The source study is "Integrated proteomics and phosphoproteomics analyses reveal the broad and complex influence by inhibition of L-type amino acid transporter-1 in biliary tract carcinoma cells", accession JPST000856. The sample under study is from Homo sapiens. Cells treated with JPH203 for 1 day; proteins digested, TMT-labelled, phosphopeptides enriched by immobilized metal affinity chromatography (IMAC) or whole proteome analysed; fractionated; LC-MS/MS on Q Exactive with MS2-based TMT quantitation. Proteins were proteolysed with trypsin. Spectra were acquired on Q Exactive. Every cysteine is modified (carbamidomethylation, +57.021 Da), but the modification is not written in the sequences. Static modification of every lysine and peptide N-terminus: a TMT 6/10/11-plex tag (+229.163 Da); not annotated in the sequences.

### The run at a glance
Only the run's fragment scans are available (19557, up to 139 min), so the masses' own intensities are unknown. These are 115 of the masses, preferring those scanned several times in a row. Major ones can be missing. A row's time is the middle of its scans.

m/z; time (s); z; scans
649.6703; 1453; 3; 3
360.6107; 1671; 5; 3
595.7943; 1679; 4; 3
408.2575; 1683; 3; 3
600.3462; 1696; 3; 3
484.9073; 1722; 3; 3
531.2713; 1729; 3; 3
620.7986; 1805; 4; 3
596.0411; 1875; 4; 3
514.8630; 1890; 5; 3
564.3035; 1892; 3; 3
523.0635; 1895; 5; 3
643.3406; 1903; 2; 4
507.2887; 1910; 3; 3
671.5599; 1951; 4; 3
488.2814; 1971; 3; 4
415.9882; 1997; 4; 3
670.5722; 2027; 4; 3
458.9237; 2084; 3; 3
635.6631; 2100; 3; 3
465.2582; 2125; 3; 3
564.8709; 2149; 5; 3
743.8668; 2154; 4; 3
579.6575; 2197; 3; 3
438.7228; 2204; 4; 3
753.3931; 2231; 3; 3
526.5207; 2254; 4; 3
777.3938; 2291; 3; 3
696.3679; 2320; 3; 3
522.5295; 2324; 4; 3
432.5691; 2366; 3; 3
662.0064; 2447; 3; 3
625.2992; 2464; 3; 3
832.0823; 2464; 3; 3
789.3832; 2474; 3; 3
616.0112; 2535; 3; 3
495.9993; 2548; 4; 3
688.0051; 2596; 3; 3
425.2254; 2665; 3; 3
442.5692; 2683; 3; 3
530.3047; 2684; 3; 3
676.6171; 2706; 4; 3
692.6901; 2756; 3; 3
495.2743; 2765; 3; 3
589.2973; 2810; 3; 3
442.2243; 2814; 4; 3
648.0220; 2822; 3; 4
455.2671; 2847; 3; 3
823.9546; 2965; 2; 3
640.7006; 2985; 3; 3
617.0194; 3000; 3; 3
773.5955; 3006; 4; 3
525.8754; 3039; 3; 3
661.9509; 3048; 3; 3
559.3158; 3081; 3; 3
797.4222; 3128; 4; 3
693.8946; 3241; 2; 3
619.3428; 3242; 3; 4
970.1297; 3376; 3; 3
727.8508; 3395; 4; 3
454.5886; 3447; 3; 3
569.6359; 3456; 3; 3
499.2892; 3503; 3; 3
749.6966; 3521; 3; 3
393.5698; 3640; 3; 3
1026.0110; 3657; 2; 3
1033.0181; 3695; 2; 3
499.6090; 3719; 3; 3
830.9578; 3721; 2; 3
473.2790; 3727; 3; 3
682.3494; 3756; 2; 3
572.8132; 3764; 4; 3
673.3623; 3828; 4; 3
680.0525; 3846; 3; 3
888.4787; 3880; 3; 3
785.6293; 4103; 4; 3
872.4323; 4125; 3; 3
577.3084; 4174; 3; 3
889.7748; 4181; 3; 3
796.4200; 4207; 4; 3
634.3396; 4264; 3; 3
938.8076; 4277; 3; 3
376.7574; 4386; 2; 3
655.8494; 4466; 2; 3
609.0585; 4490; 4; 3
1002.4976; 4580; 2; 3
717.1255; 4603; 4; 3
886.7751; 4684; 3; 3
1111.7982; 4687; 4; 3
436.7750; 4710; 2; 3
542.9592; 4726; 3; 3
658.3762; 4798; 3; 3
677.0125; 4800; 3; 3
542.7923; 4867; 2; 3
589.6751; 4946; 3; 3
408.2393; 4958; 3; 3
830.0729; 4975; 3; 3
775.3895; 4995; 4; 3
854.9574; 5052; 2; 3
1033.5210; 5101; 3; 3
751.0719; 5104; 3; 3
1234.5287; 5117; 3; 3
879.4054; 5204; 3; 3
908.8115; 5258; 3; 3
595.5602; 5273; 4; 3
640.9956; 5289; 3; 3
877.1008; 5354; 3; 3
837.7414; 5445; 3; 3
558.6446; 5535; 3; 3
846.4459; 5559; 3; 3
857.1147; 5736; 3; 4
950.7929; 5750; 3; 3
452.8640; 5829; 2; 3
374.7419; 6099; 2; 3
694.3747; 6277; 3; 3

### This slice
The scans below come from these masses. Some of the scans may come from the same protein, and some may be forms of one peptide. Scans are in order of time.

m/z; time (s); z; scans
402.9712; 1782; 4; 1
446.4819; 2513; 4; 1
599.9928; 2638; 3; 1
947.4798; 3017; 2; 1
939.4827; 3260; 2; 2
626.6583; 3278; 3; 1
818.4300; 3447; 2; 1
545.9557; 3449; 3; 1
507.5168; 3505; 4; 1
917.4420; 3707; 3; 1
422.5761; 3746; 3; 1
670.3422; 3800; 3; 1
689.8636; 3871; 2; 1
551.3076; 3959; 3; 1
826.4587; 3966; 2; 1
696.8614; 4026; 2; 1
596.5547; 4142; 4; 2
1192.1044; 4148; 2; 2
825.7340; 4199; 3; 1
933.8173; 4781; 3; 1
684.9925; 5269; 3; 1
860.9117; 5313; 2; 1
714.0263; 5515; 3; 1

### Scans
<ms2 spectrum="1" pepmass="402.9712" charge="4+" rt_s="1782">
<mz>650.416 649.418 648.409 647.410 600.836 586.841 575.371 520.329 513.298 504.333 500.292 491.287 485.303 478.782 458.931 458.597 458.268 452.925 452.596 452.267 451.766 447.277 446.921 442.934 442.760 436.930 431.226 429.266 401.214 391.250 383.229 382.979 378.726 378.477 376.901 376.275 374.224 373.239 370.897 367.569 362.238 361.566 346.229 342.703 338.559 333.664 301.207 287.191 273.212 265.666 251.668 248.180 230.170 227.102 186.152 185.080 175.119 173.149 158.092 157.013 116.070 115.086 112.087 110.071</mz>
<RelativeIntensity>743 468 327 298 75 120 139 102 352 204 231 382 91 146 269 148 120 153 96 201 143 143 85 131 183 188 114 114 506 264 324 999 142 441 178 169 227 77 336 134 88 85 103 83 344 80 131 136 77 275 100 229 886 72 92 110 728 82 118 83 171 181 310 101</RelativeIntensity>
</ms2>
Assignments:
112.087	immonium R-NH3
158.092	y1-NH3
175.119	y1
230.170	whole tag
265.666	b3++
287.191	b1
342.703	b5++
346.229	a2
374.224	b2
378.477	prec-H3PO4++++
378.726	prec-H3PO4++++ isotope
401.214	y3
442.760	y6-H3PO4++
491.287	y7-H3PO4++
513.298	b3-NH3
Candidate peptides: {"GSRPGKS[+79.9663]PER": 0.99}

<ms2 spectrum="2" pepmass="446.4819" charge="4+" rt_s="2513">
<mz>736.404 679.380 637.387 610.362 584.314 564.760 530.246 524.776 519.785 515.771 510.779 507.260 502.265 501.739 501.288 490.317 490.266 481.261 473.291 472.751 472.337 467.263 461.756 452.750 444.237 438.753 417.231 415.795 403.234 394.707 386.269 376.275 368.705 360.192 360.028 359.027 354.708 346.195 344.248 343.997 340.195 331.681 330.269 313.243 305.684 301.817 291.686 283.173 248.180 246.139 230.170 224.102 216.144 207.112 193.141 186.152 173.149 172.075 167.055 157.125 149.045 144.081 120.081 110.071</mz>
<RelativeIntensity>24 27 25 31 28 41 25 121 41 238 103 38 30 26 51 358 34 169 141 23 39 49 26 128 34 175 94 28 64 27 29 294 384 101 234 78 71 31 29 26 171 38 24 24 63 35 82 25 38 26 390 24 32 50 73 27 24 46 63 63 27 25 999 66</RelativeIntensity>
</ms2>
Assignments:
110.071	immonium H
120.081	immonium F
230.170	whole tag
305.684	b3++
340.195	b4-H3PO4++
368.705	b5-H3PO4++
376.275	y1
386.269	b1
417.231	b6-H3PO4++
452.750	b7-H3PO4++
473.291	y2-NH3
481.261	b8-H3PO4++
490.317	y2
501.739	b7++
524.776	b9-H3PO4++
530.246	b8++
564.760	b9-H2O++
610.362	b3
637.387	y3
679.380	b4-H3PO4
736.404	b5-H3PO4
Candidate peptides: {"RSHS[+79.9663]GPAGSFNK": 0.98}

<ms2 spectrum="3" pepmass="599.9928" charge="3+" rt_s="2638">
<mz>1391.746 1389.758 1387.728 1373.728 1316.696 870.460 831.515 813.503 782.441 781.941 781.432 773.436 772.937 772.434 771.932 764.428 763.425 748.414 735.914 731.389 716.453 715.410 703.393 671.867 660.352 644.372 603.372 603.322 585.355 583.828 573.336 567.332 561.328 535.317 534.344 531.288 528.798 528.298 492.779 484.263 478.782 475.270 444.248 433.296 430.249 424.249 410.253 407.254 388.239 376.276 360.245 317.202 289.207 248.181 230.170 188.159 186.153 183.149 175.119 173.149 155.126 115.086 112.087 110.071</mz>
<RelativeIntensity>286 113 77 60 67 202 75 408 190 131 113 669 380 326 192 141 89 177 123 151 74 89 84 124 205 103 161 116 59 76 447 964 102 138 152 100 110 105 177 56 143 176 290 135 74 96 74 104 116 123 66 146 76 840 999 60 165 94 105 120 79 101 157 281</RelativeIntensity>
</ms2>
Assignments:
112.087	immonium R-NH3
230.170	whole tag
289.207	a1
317.202	b1
360.245	a2
376.276	y1
388.239	b2
407.254	y6-H3PO4++
433.296	y2
444.248	b7++
475.270	b3
484.263	b8-NH3++
492.779	b8++
534.344	y3
567.332	prec-H3PO4+++
583.828	b10-H3PO4++
603.372	y4-H3PO4
660.352	b5
703.393	a6
716.453	y5-H3PO4
731.389	b6
813.503	y6-H3PO4
870.460	b7-NH3
Candidate peptides: {"SASQGARPLS[+79.9663]TGK": 0.99}

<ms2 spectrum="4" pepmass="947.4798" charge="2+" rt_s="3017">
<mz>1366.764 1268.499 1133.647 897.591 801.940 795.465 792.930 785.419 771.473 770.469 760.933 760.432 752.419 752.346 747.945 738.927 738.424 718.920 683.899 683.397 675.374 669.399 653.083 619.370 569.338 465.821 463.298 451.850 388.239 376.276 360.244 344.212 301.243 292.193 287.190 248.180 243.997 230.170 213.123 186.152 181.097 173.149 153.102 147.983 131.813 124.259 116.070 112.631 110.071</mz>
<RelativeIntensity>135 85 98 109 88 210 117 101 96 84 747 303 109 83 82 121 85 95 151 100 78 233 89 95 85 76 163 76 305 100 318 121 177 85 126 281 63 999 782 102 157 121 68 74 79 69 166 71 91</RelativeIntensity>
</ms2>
Assignments:
116.070	y1
213.123	y2
230.170	whole tag
287.190	b1
360.244	a2
388.239	b2
Candidate peptides: {"GTPM[+15.9949]KPNTQAT[+79.9663]PP": 0.75, "GTPM[+15.9949]KPNT[+79.9663]QATPP": 0.10}

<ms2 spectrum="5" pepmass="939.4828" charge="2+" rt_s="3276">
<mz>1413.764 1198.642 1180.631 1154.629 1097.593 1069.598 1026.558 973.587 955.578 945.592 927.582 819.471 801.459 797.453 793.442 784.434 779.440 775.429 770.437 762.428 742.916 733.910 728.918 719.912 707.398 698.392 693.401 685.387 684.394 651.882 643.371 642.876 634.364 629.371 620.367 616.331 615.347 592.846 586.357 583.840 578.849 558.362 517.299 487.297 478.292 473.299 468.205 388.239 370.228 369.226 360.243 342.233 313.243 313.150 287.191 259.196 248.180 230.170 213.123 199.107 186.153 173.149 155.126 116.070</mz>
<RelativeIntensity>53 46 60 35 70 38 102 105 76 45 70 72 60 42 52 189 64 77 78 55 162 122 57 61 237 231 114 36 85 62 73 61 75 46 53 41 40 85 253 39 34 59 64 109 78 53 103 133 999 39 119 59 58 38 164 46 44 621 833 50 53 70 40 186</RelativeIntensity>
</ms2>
Assignments:
116.070	y1
199.107	TP internal
213.123	y2
230.170	whole tag
259.196	a1
287.191	b1
313.150	PNT internal
360.243	a2
370.228	b2-H2O
388.239	b2
583.840	b7-H2O++
586.357	PMK internal
592.846	b7++
616.331	b4
634.364	b8-H2O++
643.371	b8++
698.392	b9-H2O++
707.398	b9++
733.910	b10-H2O++
742.916	b10++
784.434	b11-H3PO4++
797.453	PMKPN internal
945.592	a5
955.578	b5-H2O
973.587	b5
Candidate peptides: {"GTPMKPNTQAT[+79.9663]PP": 0.95, "GTPMKPNT[+79.9663]QATPP": 0.05}

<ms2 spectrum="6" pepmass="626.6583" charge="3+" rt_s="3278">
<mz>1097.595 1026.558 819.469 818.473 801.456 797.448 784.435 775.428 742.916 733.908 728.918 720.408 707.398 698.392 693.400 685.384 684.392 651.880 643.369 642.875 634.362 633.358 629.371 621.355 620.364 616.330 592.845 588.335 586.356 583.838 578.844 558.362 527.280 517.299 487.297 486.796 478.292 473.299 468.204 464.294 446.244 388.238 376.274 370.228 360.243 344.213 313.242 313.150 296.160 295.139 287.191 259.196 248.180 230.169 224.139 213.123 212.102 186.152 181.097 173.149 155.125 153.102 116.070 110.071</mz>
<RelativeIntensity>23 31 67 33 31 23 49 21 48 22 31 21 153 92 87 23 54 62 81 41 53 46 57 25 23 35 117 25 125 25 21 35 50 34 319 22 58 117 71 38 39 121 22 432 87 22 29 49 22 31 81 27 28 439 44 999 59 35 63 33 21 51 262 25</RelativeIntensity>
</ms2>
The same neutral mass as scan 5, in a different charge state and at about the same time. Recurring here: that scan's b2, b4, b7++, b8++, b9++, b10++, y1 and y2.
Assignments:
116.070	y1
212.102	PN internal
213.123	y2
230.169	whole tag
259.196	a1
287.191	b1
295.139	PNT-H2O internal
296.160	y3-H3PO4
313.150	PNT internal
360.243	a2
370.228	b2-H2O
388.238	b2
478.292	b5-H2O++
487.297	b5++
583.838	b7-H2O++
586.356	PMK internal
588.335	a4
592.845	b7++
616.330	b4
634.362	b8-H2O++
643.369	b8++
698.392	b9-H2O++
707.398	b9++
733.908	b10-H2O++
742.916	b10++
784.435	b11-H3PO4++
797.448	PMKPN internal
Candidate peptides: {"GTPMKPNTQAT[+79.9663]PP": 0.90}

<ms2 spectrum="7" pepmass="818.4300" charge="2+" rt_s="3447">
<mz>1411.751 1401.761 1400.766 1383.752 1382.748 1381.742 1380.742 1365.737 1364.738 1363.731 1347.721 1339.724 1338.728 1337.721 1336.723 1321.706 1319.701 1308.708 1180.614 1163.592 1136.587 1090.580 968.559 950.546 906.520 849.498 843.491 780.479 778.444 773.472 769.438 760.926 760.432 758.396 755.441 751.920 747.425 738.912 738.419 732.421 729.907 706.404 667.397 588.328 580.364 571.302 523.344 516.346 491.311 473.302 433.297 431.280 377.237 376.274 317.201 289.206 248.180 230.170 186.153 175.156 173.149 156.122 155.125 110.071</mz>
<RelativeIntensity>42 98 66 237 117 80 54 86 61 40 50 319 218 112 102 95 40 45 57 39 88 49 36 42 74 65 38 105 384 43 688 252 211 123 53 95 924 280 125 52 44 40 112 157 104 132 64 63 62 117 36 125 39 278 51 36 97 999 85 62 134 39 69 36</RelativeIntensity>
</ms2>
Assignments:
230.170	whole tag
289.206	a1
317.201	b1
376.274	y1
473.302	b2
523.344	y2
571.302	b3-NH3
580.364	y3
588.328	b3
667.397	y4
758.396	b5-H3PO4
769.438	prec-H3PO4++
780.479	y5
849.498	y6-H3PO4
950.546	y7-H3PO4
Candidate peptides: {"SRDTS[+79.9663]LSGFK": 0.95}

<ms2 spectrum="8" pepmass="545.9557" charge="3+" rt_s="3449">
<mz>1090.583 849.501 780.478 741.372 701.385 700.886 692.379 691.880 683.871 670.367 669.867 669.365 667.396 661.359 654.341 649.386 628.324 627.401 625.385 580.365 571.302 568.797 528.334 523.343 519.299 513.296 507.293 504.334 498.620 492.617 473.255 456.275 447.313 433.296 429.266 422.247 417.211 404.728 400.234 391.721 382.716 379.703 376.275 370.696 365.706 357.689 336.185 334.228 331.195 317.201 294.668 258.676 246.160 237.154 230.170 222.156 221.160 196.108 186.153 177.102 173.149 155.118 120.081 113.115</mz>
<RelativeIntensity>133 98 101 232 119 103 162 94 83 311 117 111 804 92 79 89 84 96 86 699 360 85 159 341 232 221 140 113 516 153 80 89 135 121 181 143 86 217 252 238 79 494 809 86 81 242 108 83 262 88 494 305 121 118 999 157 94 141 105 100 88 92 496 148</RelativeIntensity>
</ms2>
The same neutral mass as scan 7, in a different charge state and at about the same time. A modification may sit on another residue here, which would move the fragments between the two sites. Recurring here: scan 7's b1, y1, y2, y3, y4 and y5.
Assignments:
120.081	immonium F
230.170	whole tag
237.154	b2++
294.668	b3++
317.201	b1
336.185	b4-H3PO4++
376.275	y1
379.703	b5-H3PO4++
456.275	b2-NH3
513.296	prec-H3PO4+++
523.343	y2
571.302	b3-NH3
580.365	y3
649.386	y4-H2O
667.396	y4
780.478	y5
849.501	y6-H2O
Candidate peptides: {"SRDT[+79.9663]SLSGFK": 0.60, "SRDTS[+79.9663]LSGFK": 0.40}

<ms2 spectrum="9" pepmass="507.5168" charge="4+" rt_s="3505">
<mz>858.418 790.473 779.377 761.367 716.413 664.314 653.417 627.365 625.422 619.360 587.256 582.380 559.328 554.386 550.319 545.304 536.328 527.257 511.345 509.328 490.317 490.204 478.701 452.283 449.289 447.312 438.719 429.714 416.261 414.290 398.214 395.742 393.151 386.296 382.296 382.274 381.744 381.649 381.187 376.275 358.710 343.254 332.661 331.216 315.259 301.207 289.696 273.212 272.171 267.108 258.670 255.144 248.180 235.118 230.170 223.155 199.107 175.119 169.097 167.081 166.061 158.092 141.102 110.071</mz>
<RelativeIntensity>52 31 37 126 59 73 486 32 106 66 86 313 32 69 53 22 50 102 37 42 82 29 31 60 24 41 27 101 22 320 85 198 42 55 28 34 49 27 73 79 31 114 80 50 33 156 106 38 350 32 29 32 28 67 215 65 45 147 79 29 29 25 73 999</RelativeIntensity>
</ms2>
Assignments:
110.071	immonium H
141.102	PA-CO internal
158.092	y1-NH3
169.097	PA internal
175.119	y1
230.170	whole tag
235.118	PH internal
255.144	y2-NH3
267.108	HE internal
272.171	y2
273.212	a1
301.207	b1
332.661	y6-H3PO4++
381.187	y7-H3PO4++
381.649	y6++
386.296	a2
395.742	b6++
398.214	y4-H3PO4
414.290	b2
429.714	y8-H3PO4++
452.283	b7++
478.701	y8++
511.345	b3
527.257	y5-H3PO4
536.328	b9++
554.386	a4
582.380	b4
625.422	a5
653.417	b5
664.314	y6-H3PO4
761.367	y7-H3PO4
790.473	b6
858.418	y8-H3PO4
Candidate peptides: {"ALPAAHIPAPPHEGS[+79.9663]PR": 0.99}

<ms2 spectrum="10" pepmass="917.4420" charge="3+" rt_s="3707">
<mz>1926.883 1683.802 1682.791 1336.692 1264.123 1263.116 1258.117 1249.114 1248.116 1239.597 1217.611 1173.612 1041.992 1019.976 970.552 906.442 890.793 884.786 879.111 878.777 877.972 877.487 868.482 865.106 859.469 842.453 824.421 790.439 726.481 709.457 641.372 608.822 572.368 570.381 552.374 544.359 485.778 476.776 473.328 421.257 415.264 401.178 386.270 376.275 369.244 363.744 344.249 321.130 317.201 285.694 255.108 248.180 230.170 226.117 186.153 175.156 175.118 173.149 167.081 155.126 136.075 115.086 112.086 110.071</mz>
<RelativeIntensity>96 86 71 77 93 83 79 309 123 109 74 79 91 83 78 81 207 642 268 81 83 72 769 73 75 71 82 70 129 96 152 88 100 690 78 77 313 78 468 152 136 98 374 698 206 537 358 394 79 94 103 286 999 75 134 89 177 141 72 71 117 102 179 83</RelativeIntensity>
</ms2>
Assignments:
112.086	immonium R-NH3
136.075	immonium Y
230.170	whole tag
285.694	y3++
363.744	y4++
376.275	y1
386.270	b1
401.178	EDR internal
421.257	y5++
473.328	y2
476.776	y6-H2O++
485.778	y6++
544.359	a2
552.374	y3-H2O
570.381	y3
641.372	b3-H2O
709.457	y4-NH3
726.481	y4
970.552	y6
Candidate peptides: {"RWSAEVTS[+79.9663]STYSDEDRPPK via the M+1 peak": 0.15, "RWSAEVT[+79.9663]SSTYSDEDRPPK via the M+1 peak": 0.15, "RWSAEVTSSTY[+79.9663]SDEDRPPK via the M+1 peak": 0.15, "RWSAEVTSS[+79.9663]TYSDEDRPPK via the M+1 peak": 0.15}

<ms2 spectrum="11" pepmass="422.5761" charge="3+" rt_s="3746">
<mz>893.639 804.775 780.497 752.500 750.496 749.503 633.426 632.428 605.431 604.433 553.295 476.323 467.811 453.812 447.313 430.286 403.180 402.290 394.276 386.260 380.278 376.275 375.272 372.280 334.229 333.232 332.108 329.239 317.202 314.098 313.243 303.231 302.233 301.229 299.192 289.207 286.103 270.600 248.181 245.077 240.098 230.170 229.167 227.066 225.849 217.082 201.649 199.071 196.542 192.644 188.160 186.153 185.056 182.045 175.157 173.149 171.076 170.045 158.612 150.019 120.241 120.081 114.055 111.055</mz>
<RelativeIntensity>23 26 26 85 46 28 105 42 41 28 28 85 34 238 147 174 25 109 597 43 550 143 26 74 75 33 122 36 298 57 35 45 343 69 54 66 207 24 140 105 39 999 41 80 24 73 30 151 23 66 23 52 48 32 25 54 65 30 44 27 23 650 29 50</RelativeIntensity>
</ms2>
Assignments: no ion series assigned
Candidate peptides: none found

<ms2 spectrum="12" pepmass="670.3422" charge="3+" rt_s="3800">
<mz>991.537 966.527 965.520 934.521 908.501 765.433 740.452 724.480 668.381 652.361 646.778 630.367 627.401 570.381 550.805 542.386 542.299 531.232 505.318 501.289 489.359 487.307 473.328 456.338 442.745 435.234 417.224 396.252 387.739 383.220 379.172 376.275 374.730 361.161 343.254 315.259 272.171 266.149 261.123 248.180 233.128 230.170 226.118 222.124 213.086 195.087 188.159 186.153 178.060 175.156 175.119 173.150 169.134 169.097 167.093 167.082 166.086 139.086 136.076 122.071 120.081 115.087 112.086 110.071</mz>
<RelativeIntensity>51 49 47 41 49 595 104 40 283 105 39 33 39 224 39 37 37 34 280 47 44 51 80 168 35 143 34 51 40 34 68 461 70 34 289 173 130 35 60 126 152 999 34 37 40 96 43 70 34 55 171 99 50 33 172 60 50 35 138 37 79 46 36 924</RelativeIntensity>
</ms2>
Assignments:
110.071	immonium H
136.076	immonium Y
167.093	GH-CO internal
195.087	GH internal
213.086	PD internal
230.170	whole tag
233.128	PY-CO internal
261.123	PY internal
315.259	a1
343.254	b1
376.275	y1
383.220	y4++
442.745	y5-H2O++
456.338	b2
487.307	y2-H2O
505.318	y2
542.386	a3
570.381	b3
668.381	y3
740.452	b5-H3PO4
765.433	y4
Candidate peptides: {"ILNTS[+79.9663]PDGHPYEK": 0.75, "ILNT[+79.9663]SPDGHPYEK": 0.25}

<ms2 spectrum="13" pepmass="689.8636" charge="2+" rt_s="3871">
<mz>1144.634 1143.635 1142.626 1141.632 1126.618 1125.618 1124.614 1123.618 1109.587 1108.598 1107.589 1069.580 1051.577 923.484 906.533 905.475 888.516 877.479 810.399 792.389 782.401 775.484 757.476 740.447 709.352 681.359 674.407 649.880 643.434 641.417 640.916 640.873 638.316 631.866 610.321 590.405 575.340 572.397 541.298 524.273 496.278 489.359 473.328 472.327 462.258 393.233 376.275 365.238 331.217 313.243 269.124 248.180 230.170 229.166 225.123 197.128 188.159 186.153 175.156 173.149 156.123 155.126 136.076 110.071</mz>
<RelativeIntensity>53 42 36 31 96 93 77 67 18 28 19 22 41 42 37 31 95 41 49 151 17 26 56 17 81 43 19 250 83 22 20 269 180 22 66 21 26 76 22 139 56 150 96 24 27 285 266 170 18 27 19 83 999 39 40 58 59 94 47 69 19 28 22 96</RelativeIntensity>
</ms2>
Assignments:
136.076	immonium Y
230.170	whole tag
365.238	a1
376.275	y1
393.233	b1
472.327	y2-NH3
489.359	y2
496.278	a2
524.273	b2
572.397	y3-H3PO4
610.321	a3
638.316	b3
640.873	prec-H3PO4++
643.434	y4-H3PO4
681.359	a4
709.352	b4
757.476	y5-H3PO4
792.389	b5-H3PO4
888.516	y6-H3PO4
905.475	b6-H3PO4
Candidate peptides: {"YMNAT[+79.9663]LK": 0.99}

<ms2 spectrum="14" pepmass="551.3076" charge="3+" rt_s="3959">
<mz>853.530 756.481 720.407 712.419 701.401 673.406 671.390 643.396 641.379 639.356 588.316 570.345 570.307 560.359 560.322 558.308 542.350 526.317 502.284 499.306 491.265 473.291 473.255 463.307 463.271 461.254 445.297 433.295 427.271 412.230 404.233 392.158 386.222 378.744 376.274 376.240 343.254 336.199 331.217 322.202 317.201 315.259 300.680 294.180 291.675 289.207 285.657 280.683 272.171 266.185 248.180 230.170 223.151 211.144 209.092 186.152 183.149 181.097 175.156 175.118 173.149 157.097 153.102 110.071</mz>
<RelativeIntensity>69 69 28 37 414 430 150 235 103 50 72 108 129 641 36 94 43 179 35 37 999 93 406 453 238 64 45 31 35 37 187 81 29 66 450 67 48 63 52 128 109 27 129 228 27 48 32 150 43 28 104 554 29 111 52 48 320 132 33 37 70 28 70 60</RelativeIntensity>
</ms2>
Assignments:
183.149	PI-CO internal
211.144	PI internal
223.151	y2-H2O++
230.170	whole tag
272.171	y3-NH3++
280.683	y3++
289.207	a1
317.201	b1
322.202	y4-H3PO4++
376.240	a2
376.274	y1
378.744	y5-H3PO4++
386.222	b2-H2O
392.158	PLT[+79.9663] internal
404.233	b2
427.271	y6-H3PO4++
445.297	y2-H2O
463.271	a3
463.307	y2
473.255	b3-H2O
491.265	b3
542.350	y3-H2O
560.322	a4
560.359	y3
570.307	b4-H2O
588.316	b4
643.396	y4-H3PO4
673.406	a5
701.401	b5
756.481	y5-H3PO4
853.530	y6-H3PO4
Candidate peptides: {"SSSPIPLT[+79.9663]PSK": 0.99}

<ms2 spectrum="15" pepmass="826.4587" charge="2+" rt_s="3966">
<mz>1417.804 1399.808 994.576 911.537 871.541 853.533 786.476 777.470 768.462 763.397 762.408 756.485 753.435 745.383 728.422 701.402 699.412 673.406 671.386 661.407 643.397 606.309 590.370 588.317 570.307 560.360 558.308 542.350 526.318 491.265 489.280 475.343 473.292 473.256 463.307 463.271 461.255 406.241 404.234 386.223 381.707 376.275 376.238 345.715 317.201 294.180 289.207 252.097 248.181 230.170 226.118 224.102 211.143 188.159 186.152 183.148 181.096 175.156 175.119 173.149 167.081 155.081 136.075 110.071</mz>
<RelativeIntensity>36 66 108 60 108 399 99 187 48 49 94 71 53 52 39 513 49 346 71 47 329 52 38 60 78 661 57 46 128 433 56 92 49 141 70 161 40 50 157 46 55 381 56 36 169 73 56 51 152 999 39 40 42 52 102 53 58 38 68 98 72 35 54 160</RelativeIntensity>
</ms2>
The same neutral mass as scan 14, at another charge and at about the same time. Shared peaks include that scan's b1, b2, b3, b4, b5, y1, y2 and y3.
Assignments:
183.148	PI-CO internal
211.143	PI internal
230.170	whole tag
289.207	a1
317.201	b1
376.238	a2
376.275	y1
386.223	b2-H2O
404.234	b2
463.271	a3
463.307	y2
473.256	b3-H2O
491.265	b3
542.350	y3-H2O
560.360	y3
570.307	b4-H2O
588.317	b4
643.397	y4-H3PO4
673.406	a5
701.402	b5
756.485	y5-H3PO4
777.470	prec-H3PO4++
853.533	y6-H3PO4
911.537	b7
994.576	b8-H3PO4
Candidate peptides: {"SSSPIPLT[+79.9663]PSK": 0.99}

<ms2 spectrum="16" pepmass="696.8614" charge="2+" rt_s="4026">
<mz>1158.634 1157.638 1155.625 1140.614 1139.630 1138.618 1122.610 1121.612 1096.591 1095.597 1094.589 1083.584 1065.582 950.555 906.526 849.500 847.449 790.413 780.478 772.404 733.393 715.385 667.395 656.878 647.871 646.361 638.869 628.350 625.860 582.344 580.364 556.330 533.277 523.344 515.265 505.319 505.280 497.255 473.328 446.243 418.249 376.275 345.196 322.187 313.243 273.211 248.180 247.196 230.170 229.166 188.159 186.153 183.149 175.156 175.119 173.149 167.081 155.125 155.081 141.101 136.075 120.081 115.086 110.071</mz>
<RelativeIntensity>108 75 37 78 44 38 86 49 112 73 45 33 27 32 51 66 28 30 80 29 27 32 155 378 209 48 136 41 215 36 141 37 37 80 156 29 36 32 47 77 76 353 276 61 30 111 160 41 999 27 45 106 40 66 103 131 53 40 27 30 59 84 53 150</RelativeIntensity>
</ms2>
Compared with scan 7, the neutral mass is about 243.14 Da lighter. The peaks in common include that scan's y1, y2, y3, y4 and y5. Moved by the same mass: that scan's b3 to 345.196 (b1 here).
Assignments:
120.081	immonium F
230.170	whole tag
345.196	b1
376.275	y1
418.249	a2
446.243	b2
515.265	b3-H3PO4
523.344	y2
580.364	y3
628.350	b4-H3PO4
647.871	prec-H3PO4++
667.395	y4
715.385	b5-H3PO4
772.404	b6-H3PO4
780.478	y5
849.500	y6-H3PO4
950.555	y7-H3PO4
Candidate peptides: {"DTS[+79.9663]LSGFK": 0.95}

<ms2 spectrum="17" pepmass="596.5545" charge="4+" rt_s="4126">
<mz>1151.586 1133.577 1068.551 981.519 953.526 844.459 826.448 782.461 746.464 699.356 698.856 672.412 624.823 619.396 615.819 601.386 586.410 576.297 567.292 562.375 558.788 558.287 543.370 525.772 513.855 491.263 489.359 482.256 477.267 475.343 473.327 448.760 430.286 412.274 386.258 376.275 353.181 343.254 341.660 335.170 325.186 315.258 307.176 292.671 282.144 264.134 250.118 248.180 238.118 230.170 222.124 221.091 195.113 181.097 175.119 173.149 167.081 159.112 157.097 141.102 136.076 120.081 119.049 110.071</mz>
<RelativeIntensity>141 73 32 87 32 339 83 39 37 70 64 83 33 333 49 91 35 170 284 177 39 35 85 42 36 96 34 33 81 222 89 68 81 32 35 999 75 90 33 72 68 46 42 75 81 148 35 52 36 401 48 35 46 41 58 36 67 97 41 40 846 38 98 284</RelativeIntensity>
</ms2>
Assignments:
110.071	immonium H
136.076	immonium Y
195.113	PP internal
221.091	YG internal
230.170	whole tag
264.134	PPS-H2O internal
282.144	PPS internal
315.258	a1
343.254	b1
353.181	PPSA internal
376.275	y1
412.274	b2-H2O
430.286	b2
475.343	y2
482.256	b7-H2O++
491.263	b7++
525.772	b8-H2O++
543.370	b3
562.375	y3
576.297	b9-H3PO4++
601.386	y4-H2O
619.396	y4
624.823	b10-H3PO4++
672.412	b4
782.461	y5
826.448	b6-H2O
844.459	b6
953.526	a7
981.519	b7
1068.551	b8
1151.586	b9-H3PO4
Candidate peptides: {"LSLEGDHST[+79.9663]PPSAYGSVK": 0.75, "LSLEGDHS[+79.9663]TPPSAYGSVK": 0.20}

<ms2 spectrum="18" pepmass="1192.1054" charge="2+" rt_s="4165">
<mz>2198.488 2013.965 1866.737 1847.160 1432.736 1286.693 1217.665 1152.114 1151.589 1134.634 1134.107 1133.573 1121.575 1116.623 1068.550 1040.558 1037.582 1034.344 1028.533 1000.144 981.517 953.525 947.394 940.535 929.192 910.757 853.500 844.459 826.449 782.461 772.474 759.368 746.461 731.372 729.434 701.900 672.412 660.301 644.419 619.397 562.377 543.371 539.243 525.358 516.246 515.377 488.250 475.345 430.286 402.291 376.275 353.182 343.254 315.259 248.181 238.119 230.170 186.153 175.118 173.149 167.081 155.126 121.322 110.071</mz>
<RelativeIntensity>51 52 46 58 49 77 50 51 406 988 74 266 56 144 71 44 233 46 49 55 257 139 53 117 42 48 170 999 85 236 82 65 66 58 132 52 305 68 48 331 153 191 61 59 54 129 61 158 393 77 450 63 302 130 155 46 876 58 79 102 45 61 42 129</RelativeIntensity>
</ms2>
Assignments:
110.071	immonium H
230.170	whole tag
315.259	a1
343.254	b1
353.182	PPSA internal
376.275	y1
402.291	a2
430.286	b2
475.345	y2
515.377	a3
516.246	PPSAY internal
525.358	b3-H2O
543.371	b3
562.377	y3
619.397	y4
644.419	a4
672.412	b4
729.434	b5
782.461	y5
826.449	b6-H2O
844.459	b6
853.500	y6
940.535	y7
953.525	a7
981.517	b7
1037.582	y8
1040.558	a8
1068.550	b8
1116.623	y9-H2O
1134.634	y9
1151.589	b9-H3PO4
1217.665	y10-H3PO4
1432.736	b12-H3PO4
Candidate peptides: {"LSLEGDHST[+79.9663]PPSAYGSVK": 0.99}

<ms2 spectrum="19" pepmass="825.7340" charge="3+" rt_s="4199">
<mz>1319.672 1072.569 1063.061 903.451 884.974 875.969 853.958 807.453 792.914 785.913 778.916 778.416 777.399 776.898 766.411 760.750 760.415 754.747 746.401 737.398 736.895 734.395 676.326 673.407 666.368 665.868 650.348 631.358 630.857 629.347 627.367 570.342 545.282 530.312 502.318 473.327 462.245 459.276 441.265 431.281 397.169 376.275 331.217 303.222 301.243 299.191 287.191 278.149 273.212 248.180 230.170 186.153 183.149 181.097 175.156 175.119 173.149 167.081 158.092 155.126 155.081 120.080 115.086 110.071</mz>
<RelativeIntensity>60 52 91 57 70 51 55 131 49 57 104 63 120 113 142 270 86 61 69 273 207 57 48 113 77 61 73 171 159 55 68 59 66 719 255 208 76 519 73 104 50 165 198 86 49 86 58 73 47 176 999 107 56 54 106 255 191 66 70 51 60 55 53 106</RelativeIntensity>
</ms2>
Assignments:
158.092	y1-NH3
175.119	y1
230.170	whole tag
303.222	a1
331.217	b1
431.281	a2
441.265	b2-H2O
459.276	b2
462.245	y3
502.318	a3
530.312	b3
545.282	y4-H3PO4
570.342	PDK internal
627.367	b4
630.857	y8-H3PO4++
631.358	y8-H3PO4++ isotope
676.326	y5-H3PO4
736.895	y10-H3PO4++
737.398	y10-H3PO4++ isotope
778.416	b10-H2O++
778.916	b10-NH3++
807.453	b6-H3PO4
903.451	y7-H3PO4
Candidate peptides: {"TQAPPT[+79.9663]PDKVQMT[+79.9663]WTR": 0.95}

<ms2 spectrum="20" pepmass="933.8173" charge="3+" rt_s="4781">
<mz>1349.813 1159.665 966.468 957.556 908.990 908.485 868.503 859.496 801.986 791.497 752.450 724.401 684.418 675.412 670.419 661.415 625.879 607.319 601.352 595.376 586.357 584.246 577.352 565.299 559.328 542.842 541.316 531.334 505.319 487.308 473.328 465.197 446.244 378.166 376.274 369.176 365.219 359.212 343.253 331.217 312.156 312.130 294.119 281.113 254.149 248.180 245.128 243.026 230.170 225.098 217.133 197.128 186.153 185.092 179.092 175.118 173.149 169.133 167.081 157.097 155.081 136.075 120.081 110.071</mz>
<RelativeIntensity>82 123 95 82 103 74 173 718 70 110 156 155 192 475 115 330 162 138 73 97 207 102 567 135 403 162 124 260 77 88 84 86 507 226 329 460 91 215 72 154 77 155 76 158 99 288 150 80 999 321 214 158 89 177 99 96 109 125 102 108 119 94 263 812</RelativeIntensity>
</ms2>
Assignments:
110.071	immonium H
120.081	immonium F
155.081	PG internal
157.097	GV internal
167.081	SP-H2O internal
169.133	PV-CO internal
185.092	SP internal
197.128	PV internal
217.133	PF-CO internal
225.098	SH internal
230.170	whole tag
245.128	PF internal
254.149	VPG internal
281.113	y2
294.119	SHS-H2O internal
312.130	SHS internal
312.156	VDP internal
331.217	a1
359.212	b1
369.176	PGVD internal
378.166	y3
446.244	b2
465.197	y4
531.334	a3
541.316	b3-H2O
542.842	b6++
559.328	b3
565.299	PVPGVD internal
577.352	b7-H3PO4++
584.246	y5-H2O
607.319	PVVSHS internal
625.879	b8-H3PO4++
675.412	b9-H3PO4++
724.401	b9++
752.450	b11-H3PO4++
801.986	b12-H3PO4++
859.496	b13-H3PO4++
908.485	b13++
908.990	b13++ isotope
957.556	b15-H3PO4++
966.468	y9-H2O
1349.813	b9-H3PO4
Candidate peptides: {"ESIPAKS[+79.9663]PVPGVDPVVSHSPFD": 0.98}

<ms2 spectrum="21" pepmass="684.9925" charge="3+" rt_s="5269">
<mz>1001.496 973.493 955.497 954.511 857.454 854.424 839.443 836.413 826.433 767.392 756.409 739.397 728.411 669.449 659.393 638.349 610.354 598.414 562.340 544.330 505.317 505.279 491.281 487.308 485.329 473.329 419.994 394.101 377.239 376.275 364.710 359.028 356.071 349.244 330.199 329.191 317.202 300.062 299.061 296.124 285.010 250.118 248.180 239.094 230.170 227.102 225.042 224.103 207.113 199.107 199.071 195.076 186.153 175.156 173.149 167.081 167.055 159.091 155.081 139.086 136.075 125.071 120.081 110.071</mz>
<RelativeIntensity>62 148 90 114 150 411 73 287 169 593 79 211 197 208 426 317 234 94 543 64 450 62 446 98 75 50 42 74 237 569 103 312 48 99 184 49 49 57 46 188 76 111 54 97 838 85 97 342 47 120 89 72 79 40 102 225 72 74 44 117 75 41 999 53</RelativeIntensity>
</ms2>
Assignments:
120.081	immonium F
155.081	PG internal
199.107	PE-CO internal
227.102	PE internal
230.170	whole tag
330.199	y4++
349.244	a1
364.710	y5-H3PO4++
376.275	y1
377.239	b1
394.101	PES[+79.9663] internal
487.308	y2-H2O
491.281	b2
505.317	y2
544.330	y3-H2O
562.340	y3
610.354	a3
638.349	b3
659.393	y4
728.411	y5-H3PO4
739.397	a4
767.392	b4
826.433	a5
836.413	b5-H2O
854.424	b5
857.454	y6-H3PO4
954.511	y7-H3PO4
973.493	a6
1001.496	b6
Candidate peptides: {"FNFESFPES[+79.9663]PGEK": 0.99}

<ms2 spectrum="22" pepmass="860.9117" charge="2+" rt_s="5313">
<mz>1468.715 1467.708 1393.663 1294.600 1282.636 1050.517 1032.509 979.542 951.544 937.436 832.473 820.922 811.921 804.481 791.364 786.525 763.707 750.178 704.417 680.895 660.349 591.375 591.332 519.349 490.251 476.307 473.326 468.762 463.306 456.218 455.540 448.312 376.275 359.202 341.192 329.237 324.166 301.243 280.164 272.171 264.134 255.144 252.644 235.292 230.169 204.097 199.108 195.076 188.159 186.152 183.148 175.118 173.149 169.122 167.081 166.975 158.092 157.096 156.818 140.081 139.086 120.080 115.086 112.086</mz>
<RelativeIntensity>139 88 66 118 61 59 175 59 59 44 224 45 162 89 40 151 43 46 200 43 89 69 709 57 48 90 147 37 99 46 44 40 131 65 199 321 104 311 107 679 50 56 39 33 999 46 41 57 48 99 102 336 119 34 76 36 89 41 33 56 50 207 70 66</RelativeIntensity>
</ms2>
Assignments:
112.086	immonium R-NH3
120.080	immonium F
158.092	y1-NH3
175.118	y1
230.169	whole tag
255.144	y2-NH3
272.171	y2
301.243	a1
329.237	b1
341.192	y3-H3PO4
448.312	a2
456.218	y4-H3PO4
476.307	b2
591.332	b3
704.417	b4
791.364	y7-H3PO4
804.481	a5
811.921	prec-H3PO4++
832.473	b5
951.544	a6
979.542	b6
1032.509	y9-H3PO4
1282.636	b9
1294.600	y11-H3PO4
Candidate peptides: {"VFDLQFSTDS[+79.9663]PR": 0.98}

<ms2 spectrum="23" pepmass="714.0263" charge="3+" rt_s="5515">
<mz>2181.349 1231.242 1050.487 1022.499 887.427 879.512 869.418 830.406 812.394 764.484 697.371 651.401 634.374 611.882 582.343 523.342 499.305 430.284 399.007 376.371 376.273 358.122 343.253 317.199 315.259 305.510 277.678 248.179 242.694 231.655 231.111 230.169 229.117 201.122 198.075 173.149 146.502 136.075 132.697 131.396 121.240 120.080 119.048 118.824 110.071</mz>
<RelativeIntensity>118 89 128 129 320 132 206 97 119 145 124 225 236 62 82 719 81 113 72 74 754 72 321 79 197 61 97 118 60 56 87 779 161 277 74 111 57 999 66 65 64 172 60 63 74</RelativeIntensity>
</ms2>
Assignments:
120.080	immonium F
136.075	immonium Y
201.122	ID-CO internal
229.117	ID internal
230.169	whole tag
315.259	a1
343.253	b1
376.273	y1
430.284	b2
499.305	b3-H3PO4
523.342	y2
634.374	y3-NH3
651.401	y3
764.484	y4
830.406	b6-H3PO4
879.512	y5
887.427	b7-H3PO4
1050.487	b8-H3PO4
Candidate peptides: {"LSS[+79.9663]TDDGYIDLQFK": 0.70, "LSST[+79.9663]DDGYIDLQFK": 0.25}

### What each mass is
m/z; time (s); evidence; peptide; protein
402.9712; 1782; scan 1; GSRPGKS[+79.9663]PER; NCOR1
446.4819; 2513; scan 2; RSHS[+79.9663]GPAGSFNK; ERRFI1
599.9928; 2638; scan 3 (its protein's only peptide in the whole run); SASQGARPLS[+79.9663]TGK; FAM167A (rests on one peptide)
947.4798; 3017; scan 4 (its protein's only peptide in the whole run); GTPM[+15.9949]KPNTQAT[+79.9663]PP (site uncertain); ICAM1 (rests on one peptide)
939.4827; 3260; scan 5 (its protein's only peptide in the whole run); GTPMKPNTQAT[+79.9663]PP (site uncertain); ICAM1 (rests on one peptide)
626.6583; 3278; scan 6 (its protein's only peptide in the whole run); GTPMKPNTQAT[+79.9663]PP; ICAM1 (rests on one peptide)
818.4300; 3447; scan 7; SRDTS[+79.9663]LSGFK; SLC12A7
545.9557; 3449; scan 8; SRDT[+79.9663]SLSGFK (site uncertain); SLC12A7
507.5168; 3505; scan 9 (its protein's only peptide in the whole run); ALPAAHIPAPPHEGS[+79.9663]PR; ZKSCAN1 (rests on one peptide)
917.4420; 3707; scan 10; RWSAEVTS[+79.9663]STYSDEDRPPK via the M+1 peak (only a guess); ERRFI1, if the peptide is right
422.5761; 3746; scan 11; unknown; -
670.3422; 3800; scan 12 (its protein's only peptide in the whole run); ILNTS[+79.9663]PDGHPYEK (site uncertain); ZNF239 (rests on one peptide)
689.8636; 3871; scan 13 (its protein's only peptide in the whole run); YMNAT[+79.9663]LK; BAIAP2L1 (rests on one peptide)
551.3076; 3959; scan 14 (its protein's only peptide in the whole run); SSSPIPLT[+79.9663]PSK; MSL3 (rests on one peptide)
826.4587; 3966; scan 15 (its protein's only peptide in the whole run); SSSPIPLT[+79.9663]PSK; MSL3 (rests on one peptide)
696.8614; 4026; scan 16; DTS[+79.9663]LSGFK; SLC12A7
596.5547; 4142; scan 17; LSLEGDHST[+79.9663]PPSAYGSVK (site uncertain); ANXA2 (or a close relative)
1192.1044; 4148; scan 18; LSLEGDHST[+79.9663]PPSAYGSVK; ANXA2 (or a close relative)
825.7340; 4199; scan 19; TQAPPT[+79.9663]PDKVQMT[+79.9663]WTR; SLC12A7
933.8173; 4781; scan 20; ESIPAKS[+79.9663]PVPGVDPVVSHSPFD; NCOR1
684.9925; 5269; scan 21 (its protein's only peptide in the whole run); FNFESFPES[+79.9663]PGEK; TRAPPC9 (rests on one peptide)
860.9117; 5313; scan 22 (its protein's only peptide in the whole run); VFDLQFSTDS[+79.9663]PR; NCAPH (rests on one peptide)
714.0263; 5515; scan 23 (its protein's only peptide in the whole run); LSS[+79.9663]TDDGYIDLQFK (site uncertain); TMEM230 (rests on one peptide)

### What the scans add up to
- Scans 1 and 20: 2 peptides of Nuclear receptor corepressor 1 (NCOR1, O75376). These scans cover residues 1527-1548 and 2130-2139 of its 2440 residues.
- Scans 7, 8, 16 and 19: 3 peptides of Solute carrier family 12 member 7 (SLC12A7, Q9Y666). These scans cover residues 968-983 and 993-1002 of its 1083 residues.